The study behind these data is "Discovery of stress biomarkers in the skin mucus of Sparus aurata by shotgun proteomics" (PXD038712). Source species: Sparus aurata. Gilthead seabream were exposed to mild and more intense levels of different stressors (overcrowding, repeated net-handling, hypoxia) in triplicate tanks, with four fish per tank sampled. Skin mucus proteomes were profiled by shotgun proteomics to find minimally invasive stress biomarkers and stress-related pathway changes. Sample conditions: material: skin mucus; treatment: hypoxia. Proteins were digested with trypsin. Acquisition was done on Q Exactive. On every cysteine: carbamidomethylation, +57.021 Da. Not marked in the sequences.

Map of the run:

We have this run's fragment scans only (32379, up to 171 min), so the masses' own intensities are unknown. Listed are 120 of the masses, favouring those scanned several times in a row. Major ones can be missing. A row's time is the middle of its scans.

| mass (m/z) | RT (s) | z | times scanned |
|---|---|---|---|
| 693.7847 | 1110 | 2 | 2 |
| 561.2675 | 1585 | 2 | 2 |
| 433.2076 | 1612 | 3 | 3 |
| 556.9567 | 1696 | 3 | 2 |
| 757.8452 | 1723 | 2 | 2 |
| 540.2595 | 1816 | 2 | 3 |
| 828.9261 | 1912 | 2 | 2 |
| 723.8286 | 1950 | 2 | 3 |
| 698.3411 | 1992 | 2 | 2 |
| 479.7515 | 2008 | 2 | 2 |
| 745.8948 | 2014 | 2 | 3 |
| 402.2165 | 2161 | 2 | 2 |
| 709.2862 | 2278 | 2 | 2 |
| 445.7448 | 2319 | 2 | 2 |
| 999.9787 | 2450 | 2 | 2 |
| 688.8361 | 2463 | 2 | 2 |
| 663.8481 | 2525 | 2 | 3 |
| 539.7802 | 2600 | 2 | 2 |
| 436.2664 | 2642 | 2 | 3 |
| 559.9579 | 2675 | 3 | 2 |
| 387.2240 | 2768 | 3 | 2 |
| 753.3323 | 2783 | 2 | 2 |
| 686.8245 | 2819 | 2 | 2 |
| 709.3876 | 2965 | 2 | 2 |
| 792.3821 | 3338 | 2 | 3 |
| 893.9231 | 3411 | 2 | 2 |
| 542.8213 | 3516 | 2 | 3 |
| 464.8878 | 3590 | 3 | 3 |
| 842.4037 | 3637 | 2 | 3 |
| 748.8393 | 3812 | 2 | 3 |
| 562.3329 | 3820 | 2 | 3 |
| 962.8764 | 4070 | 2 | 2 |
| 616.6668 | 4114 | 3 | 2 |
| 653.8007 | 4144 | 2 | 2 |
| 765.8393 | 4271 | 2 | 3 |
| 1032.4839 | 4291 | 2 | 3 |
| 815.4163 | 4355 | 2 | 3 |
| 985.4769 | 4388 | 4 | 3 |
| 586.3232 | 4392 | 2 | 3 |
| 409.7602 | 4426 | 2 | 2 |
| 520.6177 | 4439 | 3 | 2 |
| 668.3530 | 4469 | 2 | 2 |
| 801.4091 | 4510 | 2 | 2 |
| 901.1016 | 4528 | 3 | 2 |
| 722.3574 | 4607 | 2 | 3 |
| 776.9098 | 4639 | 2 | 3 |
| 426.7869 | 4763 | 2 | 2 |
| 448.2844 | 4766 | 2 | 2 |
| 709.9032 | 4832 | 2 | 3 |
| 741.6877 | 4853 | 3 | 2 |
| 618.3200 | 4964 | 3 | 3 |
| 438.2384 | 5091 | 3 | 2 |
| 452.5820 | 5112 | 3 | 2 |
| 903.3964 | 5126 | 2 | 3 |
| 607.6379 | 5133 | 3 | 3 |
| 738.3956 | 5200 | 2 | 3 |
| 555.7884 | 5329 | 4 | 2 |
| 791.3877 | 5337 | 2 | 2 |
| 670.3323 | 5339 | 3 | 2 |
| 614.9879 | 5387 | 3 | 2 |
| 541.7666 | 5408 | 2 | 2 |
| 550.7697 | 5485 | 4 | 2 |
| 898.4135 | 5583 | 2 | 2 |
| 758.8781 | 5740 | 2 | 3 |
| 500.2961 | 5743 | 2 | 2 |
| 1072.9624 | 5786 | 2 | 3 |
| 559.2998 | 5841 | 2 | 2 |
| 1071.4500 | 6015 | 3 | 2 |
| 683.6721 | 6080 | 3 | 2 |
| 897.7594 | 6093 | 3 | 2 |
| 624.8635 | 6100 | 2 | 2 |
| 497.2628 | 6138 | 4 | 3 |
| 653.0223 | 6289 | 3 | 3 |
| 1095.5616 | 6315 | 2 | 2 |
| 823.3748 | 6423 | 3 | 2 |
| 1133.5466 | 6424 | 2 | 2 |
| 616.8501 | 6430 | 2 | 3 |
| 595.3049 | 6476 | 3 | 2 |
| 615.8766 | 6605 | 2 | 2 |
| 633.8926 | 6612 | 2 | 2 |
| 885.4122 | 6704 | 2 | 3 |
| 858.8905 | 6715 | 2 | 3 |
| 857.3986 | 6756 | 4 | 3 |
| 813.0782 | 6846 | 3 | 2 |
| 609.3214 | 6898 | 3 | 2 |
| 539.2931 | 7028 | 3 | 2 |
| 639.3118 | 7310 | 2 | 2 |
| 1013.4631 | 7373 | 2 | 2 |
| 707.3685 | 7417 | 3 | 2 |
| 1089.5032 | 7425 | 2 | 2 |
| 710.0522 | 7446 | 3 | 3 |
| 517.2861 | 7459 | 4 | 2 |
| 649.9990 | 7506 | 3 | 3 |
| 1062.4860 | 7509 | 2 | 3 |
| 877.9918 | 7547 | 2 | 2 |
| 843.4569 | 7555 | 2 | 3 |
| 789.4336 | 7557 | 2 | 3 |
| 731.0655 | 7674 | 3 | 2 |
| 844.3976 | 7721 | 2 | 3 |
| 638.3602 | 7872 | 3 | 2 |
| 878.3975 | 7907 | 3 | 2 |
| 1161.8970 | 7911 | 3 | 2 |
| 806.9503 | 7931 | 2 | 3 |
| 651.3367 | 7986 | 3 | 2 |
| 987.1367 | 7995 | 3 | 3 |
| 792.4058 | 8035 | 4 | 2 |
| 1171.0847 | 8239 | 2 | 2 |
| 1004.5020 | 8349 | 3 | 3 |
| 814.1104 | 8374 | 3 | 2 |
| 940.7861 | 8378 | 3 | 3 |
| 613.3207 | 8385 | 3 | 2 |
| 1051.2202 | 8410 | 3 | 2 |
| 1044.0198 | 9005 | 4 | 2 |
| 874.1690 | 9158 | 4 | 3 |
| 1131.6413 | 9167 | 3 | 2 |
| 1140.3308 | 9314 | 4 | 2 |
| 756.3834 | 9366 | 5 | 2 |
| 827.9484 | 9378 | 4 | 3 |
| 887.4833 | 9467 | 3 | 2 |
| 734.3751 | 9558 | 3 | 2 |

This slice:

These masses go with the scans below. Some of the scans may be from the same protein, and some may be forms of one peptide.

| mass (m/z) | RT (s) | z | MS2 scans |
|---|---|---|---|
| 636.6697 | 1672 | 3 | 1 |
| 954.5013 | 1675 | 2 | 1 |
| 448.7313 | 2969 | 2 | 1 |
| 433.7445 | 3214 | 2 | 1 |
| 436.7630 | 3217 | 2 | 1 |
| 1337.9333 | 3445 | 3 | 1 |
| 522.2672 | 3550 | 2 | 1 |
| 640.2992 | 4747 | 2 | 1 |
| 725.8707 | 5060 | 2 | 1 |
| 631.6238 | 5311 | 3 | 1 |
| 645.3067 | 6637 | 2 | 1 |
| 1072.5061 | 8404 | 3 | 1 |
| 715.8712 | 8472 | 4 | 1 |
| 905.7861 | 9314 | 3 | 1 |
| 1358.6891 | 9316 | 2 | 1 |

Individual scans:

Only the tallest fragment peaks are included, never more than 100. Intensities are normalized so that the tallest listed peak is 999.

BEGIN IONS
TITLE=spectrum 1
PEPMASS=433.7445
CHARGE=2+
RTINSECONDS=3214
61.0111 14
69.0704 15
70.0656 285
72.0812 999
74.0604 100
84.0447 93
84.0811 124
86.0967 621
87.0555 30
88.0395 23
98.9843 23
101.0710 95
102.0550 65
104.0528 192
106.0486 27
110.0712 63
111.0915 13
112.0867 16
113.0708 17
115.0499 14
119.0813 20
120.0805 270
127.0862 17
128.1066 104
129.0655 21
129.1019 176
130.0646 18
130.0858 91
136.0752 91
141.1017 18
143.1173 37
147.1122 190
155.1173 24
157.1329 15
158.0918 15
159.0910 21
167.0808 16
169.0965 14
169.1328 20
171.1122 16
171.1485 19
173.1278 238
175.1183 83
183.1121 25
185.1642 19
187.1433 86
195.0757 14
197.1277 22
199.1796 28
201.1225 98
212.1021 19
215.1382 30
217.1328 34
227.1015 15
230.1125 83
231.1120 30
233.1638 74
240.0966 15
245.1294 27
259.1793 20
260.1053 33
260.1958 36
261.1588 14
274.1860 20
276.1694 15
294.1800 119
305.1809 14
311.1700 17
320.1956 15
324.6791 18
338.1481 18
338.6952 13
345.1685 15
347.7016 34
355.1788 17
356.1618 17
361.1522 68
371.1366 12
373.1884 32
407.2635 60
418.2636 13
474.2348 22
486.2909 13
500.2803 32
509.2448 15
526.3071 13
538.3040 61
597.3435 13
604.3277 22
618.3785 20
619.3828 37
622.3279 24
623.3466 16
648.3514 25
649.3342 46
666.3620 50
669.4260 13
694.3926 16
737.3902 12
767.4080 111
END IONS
Rank 1: VTQMLFK
Match confidence: very strong
Peaks accounted for: 147.1122 (y(1)); 294.1800 (y(2)); 407.2635 (y(3)); 538.3040 (y(4)); 666.3620 (y(5)); 767.4080 (y(6)); 201.1225 (b(2)); 129.1019 (y(1)-H2O); 130.0858 (y(1)-NH3); 276.1694 (y(2)-H2O); 649.3342 (y(5)-NH3); 183.1121 (b(2)-H2O); 311.1700 (b(3)-H2O); 173.1278 (a(2)); 212.1021 (internal-TQ-H2O); 230.1125 (internal-TQ); 233.1638 (internal-LF-CO); 245.1294 (internal-ML); 260.1053 (internal-QM); 261.1588 (internal-LF); 361.1522 (internal-TQM); 373.1884 (internal-QML); 474.2348 (internal-TQML); 72.0812 (imm(V)); 74.0604 (imm(T)); 84.0447 (imm(Q-NH3)); 84.0811 (imm(K-NH3)); 86.0967 (imm(L/I)); 101.0710 (imm(Q)); 104.0528 (imm(M)); 120.0805 (imm(F))

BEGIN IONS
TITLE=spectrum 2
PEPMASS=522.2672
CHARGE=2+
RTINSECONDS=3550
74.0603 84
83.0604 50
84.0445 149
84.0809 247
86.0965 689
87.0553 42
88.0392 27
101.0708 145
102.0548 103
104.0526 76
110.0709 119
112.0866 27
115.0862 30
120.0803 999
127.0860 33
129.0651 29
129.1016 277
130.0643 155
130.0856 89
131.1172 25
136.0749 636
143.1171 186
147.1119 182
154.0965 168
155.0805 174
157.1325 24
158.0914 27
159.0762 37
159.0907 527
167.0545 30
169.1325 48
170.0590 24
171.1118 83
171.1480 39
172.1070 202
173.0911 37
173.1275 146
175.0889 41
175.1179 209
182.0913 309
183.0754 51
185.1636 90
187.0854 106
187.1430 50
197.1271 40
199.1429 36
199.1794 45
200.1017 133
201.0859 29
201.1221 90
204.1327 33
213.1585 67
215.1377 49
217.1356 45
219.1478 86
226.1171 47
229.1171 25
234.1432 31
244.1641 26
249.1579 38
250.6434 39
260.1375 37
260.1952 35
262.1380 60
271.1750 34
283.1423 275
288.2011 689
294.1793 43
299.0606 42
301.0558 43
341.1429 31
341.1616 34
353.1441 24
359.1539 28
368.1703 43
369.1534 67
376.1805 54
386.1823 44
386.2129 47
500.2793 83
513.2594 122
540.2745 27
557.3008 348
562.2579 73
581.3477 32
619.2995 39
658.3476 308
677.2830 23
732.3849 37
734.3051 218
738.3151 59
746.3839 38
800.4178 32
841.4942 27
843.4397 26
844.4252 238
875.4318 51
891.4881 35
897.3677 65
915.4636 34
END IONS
Rank 1: QAWTGPDLR
Match confidence: very strong
Peaks accounted for: 175.1179 (y(1)); 288.2011 (y(2)); 500.2793 (y(4)); 250.6434 (y(4)²⁺); 557.3008 (y(5)); 658.3476 (y(6)); 844.4252 (y(7)); 915.4636 (y(8)); 200.1017 (b(2)); 386.1823 (b(3)); 158.0914 (y(1)-NH3); 271.1750 (y(2)-NH3); 540.2745 (y(5)-NH3); 182.0913 (b(2)-H2O); 183.0754 (b(2)-NH3); 368.1703 (b(3)-H2O); 369.1534 (b(3)-NH3); 738.3151 (b(7)-H2O); 101.0708 (a(1)); 172.1070 (a(2)); 513.2594 (precursor-H2O²⁺); 74.0603 (imm(T)); 84.0445 (imm(Q-NH3)); 86.0965 (imm(L/I)); 88.0392 (imm(D)); 112.0866 (imm(R-NH3)); 159.0907 (imm(W))
Probable second peptide in the scan: FYGDWNDK (2+, m/z 522.73): 147.1119 (y(1)); 262.1380 (y(2)); 376.1805 (y(3)); 562.2579 (y(4)); 677.2830 (y(5)); 734.3051 (y(6)); 897.3677 (y(7))

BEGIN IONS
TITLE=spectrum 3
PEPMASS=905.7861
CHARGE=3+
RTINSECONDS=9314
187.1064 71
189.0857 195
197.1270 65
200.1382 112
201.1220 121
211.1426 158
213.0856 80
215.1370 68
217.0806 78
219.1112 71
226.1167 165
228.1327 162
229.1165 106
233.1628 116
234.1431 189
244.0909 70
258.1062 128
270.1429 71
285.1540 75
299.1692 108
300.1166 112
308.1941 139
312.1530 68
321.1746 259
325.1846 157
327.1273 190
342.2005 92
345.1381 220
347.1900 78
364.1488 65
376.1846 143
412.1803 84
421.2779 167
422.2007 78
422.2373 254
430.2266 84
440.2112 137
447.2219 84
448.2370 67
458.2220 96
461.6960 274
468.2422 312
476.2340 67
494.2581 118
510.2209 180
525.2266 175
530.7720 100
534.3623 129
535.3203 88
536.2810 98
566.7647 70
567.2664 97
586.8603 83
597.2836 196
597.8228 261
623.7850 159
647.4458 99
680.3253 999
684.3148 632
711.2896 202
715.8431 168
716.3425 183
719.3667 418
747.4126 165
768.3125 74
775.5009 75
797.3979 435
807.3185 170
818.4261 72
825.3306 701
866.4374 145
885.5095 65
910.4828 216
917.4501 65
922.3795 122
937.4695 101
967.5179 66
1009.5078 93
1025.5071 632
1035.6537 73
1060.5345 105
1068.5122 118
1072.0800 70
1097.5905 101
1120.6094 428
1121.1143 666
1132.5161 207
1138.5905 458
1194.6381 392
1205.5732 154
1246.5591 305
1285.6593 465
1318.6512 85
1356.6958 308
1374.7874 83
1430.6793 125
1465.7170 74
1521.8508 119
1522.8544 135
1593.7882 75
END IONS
Rank 1: DPSPQGEGGPPLNLAFLDILSEFSSK
Match confidence: strong
Other possibilities: PDSPQGEGGPPLNLAFLDILSEFSSK, very weak
These differ by one swap of neighbours.
Peaks accounted for, assuming the first: 234.1431 (y(2)); 321.1746 (y(3)); 468.2422 (y(4)); 597.2836 (y(5)); 684.3148 (y(6)); 797.3979 (y(7)); 910.4828 (y(8)); 1025.5071 (y(9)); 1138.5905 (y(10)); 1285.6593 (y(11)); 1356.6958 (y(12)); 213.0856 (b(2)); 300.1166 (b(3)); 525.2266 (b(5)); 711.2896 (b(7)); 768.3125 (b(8)); 825.3306 (b(9)); 922.3795 (b(10)); 1132.5161 (b(12)); 1246.5591 (b(13)); 1430.6793 (b(15)); 807.3185 (b(9)-H2O); 244.0909 (internal-GEG); 299.1692 (internal-NLA); 308.1941 (internal-PPL); 325.1846 (internal-PLN); 342.2005 (internal-LDI); 364.1488 (internal-SEF); 376.1846 (internal-FLD); 412.1803 (internal-PQGE); 422.2373 (internal-PPLN); 447.2219 (internal-AFLD); 535.3203 (internal-PPLNL)
Probable second peptide in the scan: TSSSLPPIILLQFLHMAFPQFAEK (3+, m/z 905.82): 189.0857 (b(2)); 347.1900 (y(3)); 476.2340 (b(5)); 494.2581 (y(4)); 719.3667 (y(6)); 866.4374 (y(7)); 937.4695 (y(8)); 1068.5122 (y(9)); 1205.5732 (y(10)); 1318.6512 (y(11)); 1465.7170 (y(12))

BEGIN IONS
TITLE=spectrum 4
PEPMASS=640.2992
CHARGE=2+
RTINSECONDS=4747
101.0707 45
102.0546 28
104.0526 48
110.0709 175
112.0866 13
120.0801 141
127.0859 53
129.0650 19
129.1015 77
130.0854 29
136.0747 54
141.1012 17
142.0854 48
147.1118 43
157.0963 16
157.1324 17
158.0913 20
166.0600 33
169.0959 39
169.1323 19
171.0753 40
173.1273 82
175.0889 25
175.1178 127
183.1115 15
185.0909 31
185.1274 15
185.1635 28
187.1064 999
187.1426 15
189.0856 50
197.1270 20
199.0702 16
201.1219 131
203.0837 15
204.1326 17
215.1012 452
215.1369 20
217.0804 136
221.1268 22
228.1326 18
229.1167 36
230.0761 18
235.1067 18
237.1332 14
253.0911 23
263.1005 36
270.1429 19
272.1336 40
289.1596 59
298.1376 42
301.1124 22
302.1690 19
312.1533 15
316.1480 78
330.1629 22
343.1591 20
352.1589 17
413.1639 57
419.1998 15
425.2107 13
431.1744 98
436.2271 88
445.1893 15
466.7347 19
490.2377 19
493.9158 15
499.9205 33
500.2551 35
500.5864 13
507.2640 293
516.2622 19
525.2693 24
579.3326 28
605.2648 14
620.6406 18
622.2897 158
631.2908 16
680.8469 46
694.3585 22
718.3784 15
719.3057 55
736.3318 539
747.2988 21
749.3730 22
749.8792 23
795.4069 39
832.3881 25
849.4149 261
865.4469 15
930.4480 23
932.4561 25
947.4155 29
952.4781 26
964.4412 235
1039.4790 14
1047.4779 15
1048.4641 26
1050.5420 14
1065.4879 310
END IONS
Rank 1: DVTDINDAFNR
Match confidence: very strong
Peaks accounted for: 175.1178 (y(1)); 289.1596 (y(2)); 436.2271 (y(3)); 507.2640 (y(4)); 622.2897 (y(5)); 736.3318 (y(6)); 849.4149 (y(7)); 425.2107 (y(7)²⁺); 964.4412 (y(8)); 1065.4879 (y(9)); 215.1012 (b(2)); 316.1480 (b(3)); 431.1744 (b(4)); 158.0913 (y(1)-NH3); 272.1336 (y(2)-NH3); 419.1998 (y(3)-NH3); 490.2377 (y(4)-NH3); 605.2648 (y(5)-NH3); 719.3057 (y(6)-NH3); 832.3881 (y(7)-NH3); 947.4155 (y(8)-NH3); 1047.4779 (y(9)-H2O); 1048.4641 (y(9)-NH3); 298.1376 (b(3)-H2O); 413.1639 (b(4)-H2O); 187.1064 (a(2)); 631.2908 (precursor-H2O²⁺); 173.1273 (internal-VT-CO); 183.1115 (internal-VT-H2O); 189.0856 (internal-TD-CO); 199.0702 (internal-TD-H2O); 201.1219 (internal-VT); 217.0804 (internal-TD); 228.1326 (internal-IN); 229.1167 (internal-DI); 230.0761 (internal-ND); 301.1124 (internal-NDA); 312.1533 (internal-TDI-H2O); 330.1629 (internal-TDI); 343.1591 (internal-DIN); 112.0866 (imm(R-NH3)); 120.0801 (imm(F))

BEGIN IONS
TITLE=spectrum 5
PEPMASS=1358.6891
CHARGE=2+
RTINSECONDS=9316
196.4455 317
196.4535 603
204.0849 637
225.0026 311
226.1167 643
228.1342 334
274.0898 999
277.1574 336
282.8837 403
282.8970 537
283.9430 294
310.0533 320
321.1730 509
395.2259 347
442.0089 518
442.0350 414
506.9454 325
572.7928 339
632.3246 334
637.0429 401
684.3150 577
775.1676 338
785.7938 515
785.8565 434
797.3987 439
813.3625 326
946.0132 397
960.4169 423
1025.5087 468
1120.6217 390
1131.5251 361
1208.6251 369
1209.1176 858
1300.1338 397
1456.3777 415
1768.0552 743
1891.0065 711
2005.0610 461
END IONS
Rank 1: DPSPQGEGGPPLNLAFLDILSEFSSK at M+1
Match confidence: strong
Peaks accounted for: 321.1730 (y(3)); 684.3150 (y(6)); 797.3987 (y(7)); 1025.5087 (y(9)); 1891.0065 (y(17)); 946.0132 (y(17)²⁺); 2005.0610 (y(19)); 1208.6251 (y(23)²⁺); 1209.1176 (y(23)²⁺ 13C)

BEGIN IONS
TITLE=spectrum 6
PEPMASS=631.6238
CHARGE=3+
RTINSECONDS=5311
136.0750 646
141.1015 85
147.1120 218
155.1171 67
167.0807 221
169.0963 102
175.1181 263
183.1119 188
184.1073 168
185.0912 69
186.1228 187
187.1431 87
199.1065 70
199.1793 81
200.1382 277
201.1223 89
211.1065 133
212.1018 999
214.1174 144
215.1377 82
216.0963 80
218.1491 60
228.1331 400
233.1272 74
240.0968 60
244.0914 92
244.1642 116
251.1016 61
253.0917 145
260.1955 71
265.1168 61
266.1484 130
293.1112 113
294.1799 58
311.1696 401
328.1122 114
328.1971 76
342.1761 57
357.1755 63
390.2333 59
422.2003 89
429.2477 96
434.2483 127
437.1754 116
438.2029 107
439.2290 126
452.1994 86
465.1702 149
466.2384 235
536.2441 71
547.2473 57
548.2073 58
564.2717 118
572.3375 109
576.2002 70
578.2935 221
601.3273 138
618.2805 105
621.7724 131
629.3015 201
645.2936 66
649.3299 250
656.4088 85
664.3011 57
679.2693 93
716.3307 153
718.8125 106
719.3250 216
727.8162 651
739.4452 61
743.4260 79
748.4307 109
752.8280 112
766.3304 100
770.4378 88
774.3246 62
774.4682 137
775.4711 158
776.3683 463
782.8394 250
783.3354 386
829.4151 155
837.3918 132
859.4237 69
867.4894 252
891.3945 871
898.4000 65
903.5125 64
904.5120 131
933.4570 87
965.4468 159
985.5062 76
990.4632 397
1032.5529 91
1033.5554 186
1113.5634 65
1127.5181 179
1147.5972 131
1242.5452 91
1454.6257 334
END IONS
Rank 1: PNVQPDDHVDFYGFSR
Match confidence: very strong
Peaks accounted for: 175.1181 (y(1)); 466.2384 (y(4)); 629.3015 (y(5)); 776.3683 (y(6)); 891.3945 (y(7)); 990.4632 (y(8)); 1127.5181 (y(9)); 1242.5452 (y(10)); 621.7724 (y(10)²⁺); 1454.6257 (y(12)); 727.8162 (y(12)²⁺); 898.4000 (y(15)²⁺); 212.1018 (b(2)); 311.1696 (b(3)); 439.2290 (b(4)); 766.3304 (b(7)); 452.1994 (b(8)²⁺); 718.8125 (y(12)-H2O²⁺); 782.8394 (y(13)-H2O²⁺); 783.3354 (y(13)-NH3²⁺); 422.2003 (b(4)-NH3); 184.1073 (a(2)); 186.1228 (internal-NV-CO); 200.1382 (internal-VQ-CO); 214.1174 (internal-NV); 228.1331 (internal-VQ); 253.0917 (internal-DH); 328.1122 (internal-PDD); 342.1761 (internal-NVQ); 465.1702 (internal-PDDH); 679.2693 (internal-PDDHVD); 136.0750 (imm(Y))

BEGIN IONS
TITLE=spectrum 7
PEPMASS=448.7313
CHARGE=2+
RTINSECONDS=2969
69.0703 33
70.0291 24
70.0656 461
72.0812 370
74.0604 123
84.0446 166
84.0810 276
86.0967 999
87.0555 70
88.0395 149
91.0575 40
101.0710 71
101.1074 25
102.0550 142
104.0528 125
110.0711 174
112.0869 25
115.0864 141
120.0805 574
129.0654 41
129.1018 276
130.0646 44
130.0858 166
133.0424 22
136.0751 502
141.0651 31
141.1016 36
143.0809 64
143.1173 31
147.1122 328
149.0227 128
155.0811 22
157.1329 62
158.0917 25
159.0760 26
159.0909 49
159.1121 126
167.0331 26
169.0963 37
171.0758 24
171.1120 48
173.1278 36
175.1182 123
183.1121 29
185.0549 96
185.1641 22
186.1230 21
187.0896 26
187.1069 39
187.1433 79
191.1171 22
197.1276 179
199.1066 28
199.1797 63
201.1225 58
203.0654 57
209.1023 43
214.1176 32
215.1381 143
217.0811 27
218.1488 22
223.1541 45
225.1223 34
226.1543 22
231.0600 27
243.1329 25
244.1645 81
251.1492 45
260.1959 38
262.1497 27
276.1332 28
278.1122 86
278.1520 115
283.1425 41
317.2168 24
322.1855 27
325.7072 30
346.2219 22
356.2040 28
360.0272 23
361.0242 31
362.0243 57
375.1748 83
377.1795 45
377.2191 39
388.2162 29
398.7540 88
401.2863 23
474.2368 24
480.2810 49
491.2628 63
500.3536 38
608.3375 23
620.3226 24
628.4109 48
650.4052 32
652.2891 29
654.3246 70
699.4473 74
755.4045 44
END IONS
Rank 1: ELYNVMK
Match confidence: very strong
Peaks accounted for: 147.1122 (y(1)); 278.1520 (y(2)); 377.2191 (y(3)); 491.2628 (y(4)); 654.3246 (y(5)); 243.1329 (b(2)); 129.1018 (y(1)-H2O); 130.0858 (y(1)-NH3); 474.2368 (y(4)-NH3); 225.1223 (b(2)-H2O); 102.0550 (a(1)); 215.1381 (a(2)); 377.1795 (internal-YNV); 72.0812 (imm(V)); 84.0446 (imm(E-H2O)); 84.0810 (imm(K-NH3)); 86.0967 (imm(L/I)); 87.0555 (imm(N)); 101.1074 (imm(K)); 104.0528 (imm(M)); 136.0751 (imm(Y))

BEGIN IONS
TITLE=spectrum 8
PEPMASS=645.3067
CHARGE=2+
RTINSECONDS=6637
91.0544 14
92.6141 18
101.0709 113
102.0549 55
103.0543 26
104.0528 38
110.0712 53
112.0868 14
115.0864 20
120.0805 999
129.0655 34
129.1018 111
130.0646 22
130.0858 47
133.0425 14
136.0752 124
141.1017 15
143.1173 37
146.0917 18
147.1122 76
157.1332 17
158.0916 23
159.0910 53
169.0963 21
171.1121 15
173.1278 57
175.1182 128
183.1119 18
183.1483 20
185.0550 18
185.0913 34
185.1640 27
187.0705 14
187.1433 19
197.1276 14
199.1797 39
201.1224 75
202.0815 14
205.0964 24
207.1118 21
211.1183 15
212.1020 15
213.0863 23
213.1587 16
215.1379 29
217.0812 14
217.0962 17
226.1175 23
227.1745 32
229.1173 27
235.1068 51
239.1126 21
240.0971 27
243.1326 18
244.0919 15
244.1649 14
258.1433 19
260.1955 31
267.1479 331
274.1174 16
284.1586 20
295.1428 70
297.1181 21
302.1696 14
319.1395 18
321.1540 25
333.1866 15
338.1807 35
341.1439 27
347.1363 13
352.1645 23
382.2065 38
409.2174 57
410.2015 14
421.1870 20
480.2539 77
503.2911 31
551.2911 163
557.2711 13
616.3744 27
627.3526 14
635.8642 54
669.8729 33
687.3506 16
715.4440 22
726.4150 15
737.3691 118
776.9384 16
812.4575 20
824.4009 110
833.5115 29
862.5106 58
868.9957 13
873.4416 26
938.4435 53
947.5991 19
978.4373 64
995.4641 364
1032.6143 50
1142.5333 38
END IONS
Rank 1: FFGNSWAAAYR
Match confidence: very strong
Peaks accounted for: 175.1182 (y(1)); 338.1807 (y(2)); 409.2174 (y(3)); 480.2539 (y(4)); 551.2911 (y(5)); 737.3691 (y(6)); 824.4009 (y(7)); 938.4435 (y(8)); 995.4641 (y(9)); 1142.5333 (y(10)); 295.1428 (b(2)); 352.1645 (b(3)); 158.0916 (y(1)-NH3); 321.1540 (y(2)-NH3); 978.4373 (y(9)-NH3); 267.1479 (a(2)); 202.0815 (internal-NS); 205.0964 (internal-FG); 207.1118 (internal-AY-CO); 235.1068 (internal-AY); 274.1174 (internal-SW); 319.1395 (internal-FGN); 112.0868 (imm(R-NH3)); 120.0805 (imm(F)); 136.0752 (imm(Y)); 159.0910 (imm(W))

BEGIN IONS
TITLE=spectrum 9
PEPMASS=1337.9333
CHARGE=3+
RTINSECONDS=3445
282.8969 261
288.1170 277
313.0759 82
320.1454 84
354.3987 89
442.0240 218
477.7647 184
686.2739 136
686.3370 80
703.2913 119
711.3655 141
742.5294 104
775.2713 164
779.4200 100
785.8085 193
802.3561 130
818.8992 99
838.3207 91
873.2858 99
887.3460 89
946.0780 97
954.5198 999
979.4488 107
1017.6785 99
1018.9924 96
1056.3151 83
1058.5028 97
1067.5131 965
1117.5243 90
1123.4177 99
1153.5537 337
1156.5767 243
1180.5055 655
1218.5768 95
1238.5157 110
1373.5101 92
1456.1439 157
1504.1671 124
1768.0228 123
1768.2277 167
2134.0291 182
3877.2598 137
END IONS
Rank 1: SEAASQEVSNPSDSADSDVPPSPEQENVSDPPSEATKPK at M+2
Match confidence: very weak
Other possibilities: SEAASQEVSN[Deamidated]PSDSADSDVPPSPEQENVSDPPSEATKPK at M+1, very weak
Deamidation and a 13C precursor both add about 1 Da.
Peaks accounted for, assuming the first: 954.5198 (y(9)); 477.7647 (y(9)²⁺); 1156.5767 (y(11)); 1018.9924 (y(19)²⁺); 2134.0291 (y(20)); 1067.5131 (y(20)²⁺); 1504.1671 (y(29)²⁺); 288.1170 (b(3)); 703.2913 (b(7)); 802.3561 (b(8)); 1058.5028 (y(20)-H2O²⁺)

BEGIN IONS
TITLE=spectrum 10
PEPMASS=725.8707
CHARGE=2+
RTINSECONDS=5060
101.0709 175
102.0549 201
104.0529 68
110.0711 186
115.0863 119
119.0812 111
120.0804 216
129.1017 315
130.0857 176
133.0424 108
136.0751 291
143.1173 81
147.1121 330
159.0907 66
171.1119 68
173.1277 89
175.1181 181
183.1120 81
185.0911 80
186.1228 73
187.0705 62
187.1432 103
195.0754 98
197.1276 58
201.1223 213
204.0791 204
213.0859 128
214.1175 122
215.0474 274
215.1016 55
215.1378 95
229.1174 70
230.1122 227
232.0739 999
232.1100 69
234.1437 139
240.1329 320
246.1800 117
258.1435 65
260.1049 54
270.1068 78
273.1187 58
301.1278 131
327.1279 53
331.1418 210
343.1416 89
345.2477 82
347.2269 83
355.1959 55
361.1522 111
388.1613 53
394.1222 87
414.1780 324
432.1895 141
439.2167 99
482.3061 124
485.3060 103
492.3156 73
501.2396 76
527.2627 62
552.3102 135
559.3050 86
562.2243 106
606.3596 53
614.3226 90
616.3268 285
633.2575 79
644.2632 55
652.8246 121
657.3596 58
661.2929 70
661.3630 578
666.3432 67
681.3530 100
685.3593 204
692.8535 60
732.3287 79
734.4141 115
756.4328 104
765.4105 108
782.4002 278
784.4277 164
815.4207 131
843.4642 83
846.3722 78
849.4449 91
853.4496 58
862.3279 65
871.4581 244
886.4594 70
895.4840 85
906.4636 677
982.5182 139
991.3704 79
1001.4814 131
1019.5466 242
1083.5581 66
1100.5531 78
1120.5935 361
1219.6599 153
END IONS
Rank 1: ACVTIGDQNFVVK
Match confidence: very strong
Peaks accounted for: 147.1121 (y(1)); 246.1800 (y(2)); 345.2477 (y(3)); 492.3156 (y(4)); 606.3596 (y(5)); 734.4141 (y(6)); 849.4449 (y(7)); 906.4636 (y(8)); 1019.5466 (y(9)); 1120.5935 (y(10)); 1219.6599 (y(11)); 232.0739 (b(2)); 331.1418 (b(3)); 432.1895 (b(4)); 129.1017 (y(1)-H2O); 130.0857 (y(1)-NH3); 414.1780 (b(4)-H2O); 527.2627 (b(5)-H2O); 204.0791 (a(2)); 343.1416 (internal-CVT-H2O); 361.1522 (internal-CVT); 101.0709 (imm(Q)); 120.0804 (imm(F)); 133.0424 (imm(C(cam)))

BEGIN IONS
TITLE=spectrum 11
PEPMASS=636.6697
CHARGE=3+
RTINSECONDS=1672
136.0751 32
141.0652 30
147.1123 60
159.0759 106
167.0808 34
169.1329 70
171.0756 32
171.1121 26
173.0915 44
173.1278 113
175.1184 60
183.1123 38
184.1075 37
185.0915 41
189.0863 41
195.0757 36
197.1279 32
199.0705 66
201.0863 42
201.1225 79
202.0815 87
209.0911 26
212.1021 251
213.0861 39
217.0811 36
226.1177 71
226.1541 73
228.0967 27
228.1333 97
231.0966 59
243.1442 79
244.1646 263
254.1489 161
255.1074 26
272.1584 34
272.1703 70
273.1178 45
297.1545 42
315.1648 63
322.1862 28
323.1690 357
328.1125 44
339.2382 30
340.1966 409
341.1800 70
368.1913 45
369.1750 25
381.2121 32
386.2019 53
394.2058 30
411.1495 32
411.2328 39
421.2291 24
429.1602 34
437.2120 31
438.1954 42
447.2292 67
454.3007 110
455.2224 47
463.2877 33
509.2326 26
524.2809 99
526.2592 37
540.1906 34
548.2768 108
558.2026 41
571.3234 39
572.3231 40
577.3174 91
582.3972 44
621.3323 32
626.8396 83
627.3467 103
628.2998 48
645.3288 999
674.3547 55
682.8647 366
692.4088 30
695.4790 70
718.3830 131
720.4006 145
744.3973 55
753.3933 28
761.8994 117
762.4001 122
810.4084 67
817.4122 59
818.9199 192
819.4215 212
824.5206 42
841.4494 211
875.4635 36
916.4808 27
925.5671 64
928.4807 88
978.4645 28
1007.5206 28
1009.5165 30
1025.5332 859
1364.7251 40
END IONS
Rank 1: ASLNSAPNKPSPVPTNTGR
Match confidence: very strong
Peaks accounted for: 175.1184 (y(1)); 447.2292 (y(4)); 548.2768 (y(5)); 645.3288 (y(6)); 323.1690 (y(6)²⁺); 744.3973 (y(7)); 841.4494 (y(8)); 421.2291 (y(8)²⁺); 928.4807 (y(9)); 1025.5332 (y(10)); 577.3174 (y(11)²⁺); 1364.7251 (y(13)); 682.8647 (y(13)²⁺); 718.3830 (y(14)²⁺); 761.8994 (y(15)²⁺); 818.9199 (y(16)²⁺); 875.4635 (y(17)²⁺); 159.0759 (b(2)); 272.1584 (b(3)); 386.2019 (b(4)); 628.2998 (y(6)-NH3); 1007.5206 (y(10)-H2O); 674.3547 (y(13)-NH3²⁺); 753.3933 (y(15)-NH3²⁺); 810.4084 (y(16)-NH3²⁺); 141.0652 (b(2)-H2O); 254.1489 (b(3)-H2O); 368.1913 (b(4)-H2O); 369.1750 (b(4)-NH3); 455.2224 (b(5)-H2O); 526.2592 (b(6)-H2O); 244.1646 (a(3)); 167.0808 (internal-PS-H2O); 169.1329 (internal-PV-CO); 173.1278 (internal-SL-CO); 183.1123 (internal-SL-H2O); 184.1075 (internal-PN-CO); 185.0915 (internal-PS); 197.1279 (internal-PV); 201.1225 (internal-SL); 202.0815 (internal-NS); 212.1021 (internal-PN); 226.1541 (internal-KP); 228.1333 (internal-LN); 243.1442 (internal-NK); 255.1074 (internal-NSA-H2O); 273.1178 (internal-NSA); 297.1545 (internal-SLN-H2O); 315.1648 (internal-SLN); 340.1966 (internal-PNK); 381.2121 (internal-PSPV); 411.2328 (internal-APNK); 524.2809 (internal-PNKPS); 621.3323 (internal-PNKPSP); 762.4001 (y(15)²⁺ 13C); 819.4215 (y(16)²⁺ 13C)

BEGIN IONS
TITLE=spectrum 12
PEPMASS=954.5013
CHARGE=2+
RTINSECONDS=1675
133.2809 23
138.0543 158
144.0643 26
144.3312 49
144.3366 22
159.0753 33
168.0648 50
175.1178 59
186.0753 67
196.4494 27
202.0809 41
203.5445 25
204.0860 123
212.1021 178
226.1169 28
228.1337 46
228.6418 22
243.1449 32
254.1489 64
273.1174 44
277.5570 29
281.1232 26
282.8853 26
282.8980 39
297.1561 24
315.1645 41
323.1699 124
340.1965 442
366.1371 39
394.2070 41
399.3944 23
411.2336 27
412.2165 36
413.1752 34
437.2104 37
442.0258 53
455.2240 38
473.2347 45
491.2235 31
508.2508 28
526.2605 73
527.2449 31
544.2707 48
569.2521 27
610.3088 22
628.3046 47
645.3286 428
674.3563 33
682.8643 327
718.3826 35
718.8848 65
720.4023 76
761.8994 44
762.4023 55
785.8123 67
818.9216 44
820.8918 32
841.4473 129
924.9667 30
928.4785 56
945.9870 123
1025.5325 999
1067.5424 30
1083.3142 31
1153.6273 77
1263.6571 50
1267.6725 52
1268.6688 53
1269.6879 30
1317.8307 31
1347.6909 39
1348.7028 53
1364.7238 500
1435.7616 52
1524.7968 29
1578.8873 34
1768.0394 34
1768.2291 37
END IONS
The same neutral mass as scan 11, in a different charge state and at about the same time. Recurring here: scan 11's y(8), y(9), y(10), y(13), y(13)²⁺, y(14)²⁺, y(15)²⁺ and y(16)²⁺.
Rank 1: ASLNSAPNKPSPVPTNTGR
Match confidence: very strong
Peaks accounted for: 175.1178 (y(1)); 645.3286 (y(6)); 841.4473 (y(8)); 928.4785 (y(9)); 1025.5325 (y(10)); 1153.6273 (y(11)); 1267.6725 (y(12)); 1364.7238 (y(13)); 682.8643 (y(13)²⁺); 1435.7616 (y(14)); 718.3826 (y(14)²⁺); 761.8994 (y(15)²⁺); 818.9216 (y(16)²⁺); 159.0753 (b(2)); 473.2347 (b(5)); 544.2707 (b(6)); 1067.5424 (b(11)); 1263.6571 (b(13)); 628.3046 (y(6)-NH3); 1347.6909 (y(13)-NH3); 674.3563 (y(13)-NH3²⁺); 254.1489 (b(3)-H2O); 455.2240 (b(5)-H2O); 526.2605 (b(6)-H2O); 527.2449 (b(6)-NH3); 945.9870 (precursor-NH3²⁺); 202.0809 (internal-NS); 212.1021 (internal-PN); 228.1337 (internal-LN); 243.1449 (internal-NK); 273.1174 (internal-NSA); 297.1561 (internal-SLN-H2O); 315.1645 (internal-SLN); 340.1965 (internal-PNK); 411.2336 (internal-APNK); 412.2165 (internal-VPTN); 762.4023 (y(15)²⁺ 13C); 1268.6688 (y(12) 13C); 1348.7028 (y(13)-NH3 13C)

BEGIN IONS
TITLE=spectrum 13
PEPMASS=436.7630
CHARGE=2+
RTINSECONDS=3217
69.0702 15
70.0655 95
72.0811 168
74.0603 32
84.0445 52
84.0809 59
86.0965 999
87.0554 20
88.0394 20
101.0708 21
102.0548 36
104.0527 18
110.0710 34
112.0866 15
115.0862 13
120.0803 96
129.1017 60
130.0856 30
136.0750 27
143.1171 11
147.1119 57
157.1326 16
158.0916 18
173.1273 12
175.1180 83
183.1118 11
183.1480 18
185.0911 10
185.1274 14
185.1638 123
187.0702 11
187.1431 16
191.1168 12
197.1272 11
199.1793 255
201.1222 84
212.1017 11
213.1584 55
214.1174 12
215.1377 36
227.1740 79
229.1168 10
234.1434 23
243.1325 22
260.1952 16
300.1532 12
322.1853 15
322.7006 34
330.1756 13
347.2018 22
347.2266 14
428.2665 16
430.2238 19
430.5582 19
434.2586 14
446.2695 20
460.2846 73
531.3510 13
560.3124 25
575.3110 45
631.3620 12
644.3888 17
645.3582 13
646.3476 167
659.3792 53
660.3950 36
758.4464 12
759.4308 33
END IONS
Rank 1: LLADITAR
Match confidence: very strong
Peaks accounted for: 175.1180 (y(1)); 347.2018 (y(3)); 460.2846 (y(4)); 575.3110 (y(5)); 646.3476 (y(6)); 759.4308 (y(7)); 227.1740 (b(2)); 158.0916 (y(1)-NH3); 330.1756 (y(3)-NH3); 199.1793 (a(2)); 157.1326 (internal-LA-CO); 185.1274 (internal-LA); 187.0702 (internal-AD); 187.1431 (internal-IT-CO); 197.1272 (internal-IT-H2O); 201.1222 (internal-DI-CO); 215.1377 (internal-IT); 229.1168 (internal-DI); 300.1532 (internal-LAD); 74.0603 (imm(T)); 86.0965 (imm(L/I)); 88.0394 (imm(D)); 112.0866 (imm(R-NH3))
Probable second peptide in the scan: IVVNLTGR (2+, m/z 436.27): 213.1584 (b(2)); 446.2695 (y(4)); 560.3124 (y(5)); 659.3792 (y(6)); 758.4464 (y(7))

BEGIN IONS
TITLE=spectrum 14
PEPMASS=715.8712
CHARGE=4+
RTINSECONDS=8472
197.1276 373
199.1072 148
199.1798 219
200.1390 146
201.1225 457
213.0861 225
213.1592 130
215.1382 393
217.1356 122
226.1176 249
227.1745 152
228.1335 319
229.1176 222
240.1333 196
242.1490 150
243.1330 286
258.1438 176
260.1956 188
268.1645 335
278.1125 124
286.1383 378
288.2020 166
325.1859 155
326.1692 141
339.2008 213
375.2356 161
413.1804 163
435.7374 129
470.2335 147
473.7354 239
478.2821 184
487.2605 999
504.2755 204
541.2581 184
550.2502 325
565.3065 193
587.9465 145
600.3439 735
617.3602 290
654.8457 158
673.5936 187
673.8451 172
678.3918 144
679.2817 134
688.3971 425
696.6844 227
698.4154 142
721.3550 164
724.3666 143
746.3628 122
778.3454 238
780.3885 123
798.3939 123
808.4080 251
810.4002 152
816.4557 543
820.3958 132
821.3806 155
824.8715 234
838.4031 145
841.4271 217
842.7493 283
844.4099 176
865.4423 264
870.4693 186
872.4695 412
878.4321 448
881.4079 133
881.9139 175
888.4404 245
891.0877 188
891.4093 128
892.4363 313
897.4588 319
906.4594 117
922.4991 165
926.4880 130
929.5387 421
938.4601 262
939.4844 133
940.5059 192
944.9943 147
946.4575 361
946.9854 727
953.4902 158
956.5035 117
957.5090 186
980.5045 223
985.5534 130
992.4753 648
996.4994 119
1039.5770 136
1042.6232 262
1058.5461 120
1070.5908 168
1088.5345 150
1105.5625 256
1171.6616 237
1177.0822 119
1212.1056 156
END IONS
Rank 1: AVPAVASDEKPEEQTHEIIQALESLR
Match confidence: very strong
Peaks accounted for: 288.2020 (y(2)); 375.2356 (y(3)); 504.2755 (y(4)); 617.3602 (y(5)); 688.3971 (y(6)); 816.4557 (y(7)); 929.5387 (y(8)); 1042.6232 (y(9)); 1171.6616 (y(10)); 946.9854 (y(16)²⁺); 1212.1056 (y(21)²⁺); 808.4080 (y(21)³⁺); 841.4271 (y(22)³⁺); 897.4588 (y(24)³⁺); 268.1645 (b(3)); 339.2008 (b(4)); 240.1333 (internal-VAS-H2O); 242.1490 (internal-AVA); 258.1438 (internal-VAS); 541.2581 (internal-PAVASD)

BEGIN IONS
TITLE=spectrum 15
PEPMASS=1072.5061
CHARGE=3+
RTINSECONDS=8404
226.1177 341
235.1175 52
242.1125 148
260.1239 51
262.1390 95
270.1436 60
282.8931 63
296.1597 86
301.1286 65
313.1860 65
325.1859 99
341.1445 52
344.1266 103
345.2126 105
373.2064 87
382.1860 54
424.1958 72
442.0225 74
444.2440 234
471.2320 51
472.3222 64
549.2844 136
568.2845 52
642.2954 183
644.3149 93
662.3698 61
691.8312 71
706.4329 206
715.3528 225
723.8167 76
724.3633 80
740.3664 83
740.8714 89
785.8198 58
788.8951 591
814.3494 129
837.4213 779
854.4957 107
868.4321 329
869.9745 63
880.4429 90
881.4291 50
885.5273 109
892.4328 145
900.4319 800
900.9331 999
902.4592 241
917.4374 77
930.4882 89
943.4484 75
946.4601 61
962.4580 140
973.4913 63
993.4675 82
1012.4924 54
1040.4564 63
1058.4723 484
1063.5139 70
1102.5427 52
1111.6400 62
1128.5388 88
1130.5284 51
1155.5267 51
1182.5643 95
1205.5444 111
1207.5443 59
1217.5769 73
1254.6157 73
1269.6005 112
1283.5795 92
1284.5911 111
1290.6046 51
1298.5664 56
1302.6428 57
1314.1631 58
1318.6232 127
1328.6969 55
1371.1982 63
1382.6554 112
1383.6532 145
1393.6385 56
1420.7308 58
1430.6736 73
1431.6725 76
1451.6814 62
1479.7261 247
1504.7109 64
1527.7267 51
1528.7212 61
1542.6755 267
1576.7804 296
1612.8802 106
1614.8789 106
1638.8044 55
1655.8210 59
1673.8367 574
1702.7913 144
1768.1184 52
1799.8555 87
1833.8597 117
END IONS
Rank 1: FPHYVAPMDPQVCPPPLSSSQSMISSLDK
Match confidence: strong
Peaks accounted for: 262.1390 (y(2)); 549.2844 (y(5)); 662.3698 (y(6)); 880.4429 (y(8)); 1182.5643 (y(11)); 1269.6005 (y(12)); 1479.7261 (y(14)); 740.3664 (y(14)²⁺); 1576.7804 (y(15)); 788.8951 (y(15)²⁺); 1673.8367 (y(16)); 837.4213 (y(16)²⁺); 382.1860 (b(3)); 644.3149 (b(5)); 715.3528 (b(6)); 943.4484 (b(8)); 1058.4723 (b(9)); 1155.5267 (b(10)); 1283.5795 (b(11)); 642.2954 (b(11)²⁺); 1382.6554 (b(12)); 691.8312 (b(12)²⁺); 1542.6755 (b(13)); 1833.8597 (b(16)); 444.2440 (y(4)-H2O); 1655.8210 (y(16)-H2O); 1128.5388 (y(21)-NH3²⁺); 1040.4564 (b(9)-H2O); 226.1177 (internal-PQ); 235.1175 (internal-PH); 301.1286 (internal-HY); 325.1859 (internal-PQV); 341.1445 (internal-DPQ); 344.1266 (internal-PMD); 471.2320 (internal-HYVA); 568.2845 (internal-PHYVA); 740.8714 (y(14)²⁺ 13C); 1284.5911 (b(11) 13C); 1383.6532 (b(12) 13C)

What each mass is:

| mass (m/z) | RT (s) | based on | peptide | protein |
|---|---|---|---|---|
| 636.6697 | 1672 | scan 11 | ASLNSAPNKPSPVPTNTGR | Oxysterol-binding protein (A0A671TYZ2) |
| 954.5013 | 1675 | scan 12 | ASLNSAPNKPSPVPTNTGR | Oxysterol-binding protein (A0A671TYZ2) |
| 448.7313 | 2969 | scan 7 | ELYNVMK | bin2b |
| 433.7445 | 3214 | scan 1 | VTQMLFK | tprkb |
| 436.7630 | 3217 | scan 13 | LLADITAR | tprkb |
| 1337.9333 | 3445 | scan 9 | SEAASQEVSNPSDSADSDVPPSPEQENVSDPPSEATKPK at M+2 (only a guess) | bin2b, if the peptide is right |
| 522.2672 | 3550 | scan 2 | QAWTGPDLR | Oxysterol-binding protein (A0A671TYZ2) |
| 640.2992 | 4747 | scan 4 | DVTDINDAFNR | HEXB |
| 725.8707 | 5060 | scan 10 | ACVTIGDQNFVVK | MAP2K6 |
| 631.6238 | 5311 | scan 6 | PNVQPDDHVDFYGFSR | Oxysterol-binding protein (A0A671TYZ2) |
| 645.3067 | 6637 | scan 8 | FFGNSWAAAYR | AKR7L |
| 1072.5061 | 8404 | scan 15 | FPHYVAPMDPQVCPPPLSSSQSMISSLDK | Oxysterol-binding protein (A0A671TYZ2) |
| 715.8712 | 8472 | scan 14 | AVPAVASDEKPEEQTHEIIQALESLR | ARMC6 |
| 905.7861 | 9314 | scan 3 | DPSPQGEGGPPLNLAFLDILSEFSSK | STAG2 |
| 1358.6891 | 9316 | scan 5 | DPSPQGEGGPPLNLAFLDILSEFSSK at M+1 | STAG2 |

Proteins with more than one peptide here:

- Scans 1 and 13: 2 peptides of EKC/KEOPS complex subunit TPRKB (tprkb, A0A671YSS6). These scans cover residues 75-81 and 178-185 of its 235 residues.
- Scans 2, 6, 11, 12 and 15: 4 peptides of Oxysterol-binding protein (LOC115575913, A0A671TYZ2). These scans cover residues 4-32, 404-412, 497-515 and 777-792 of its 896 residues.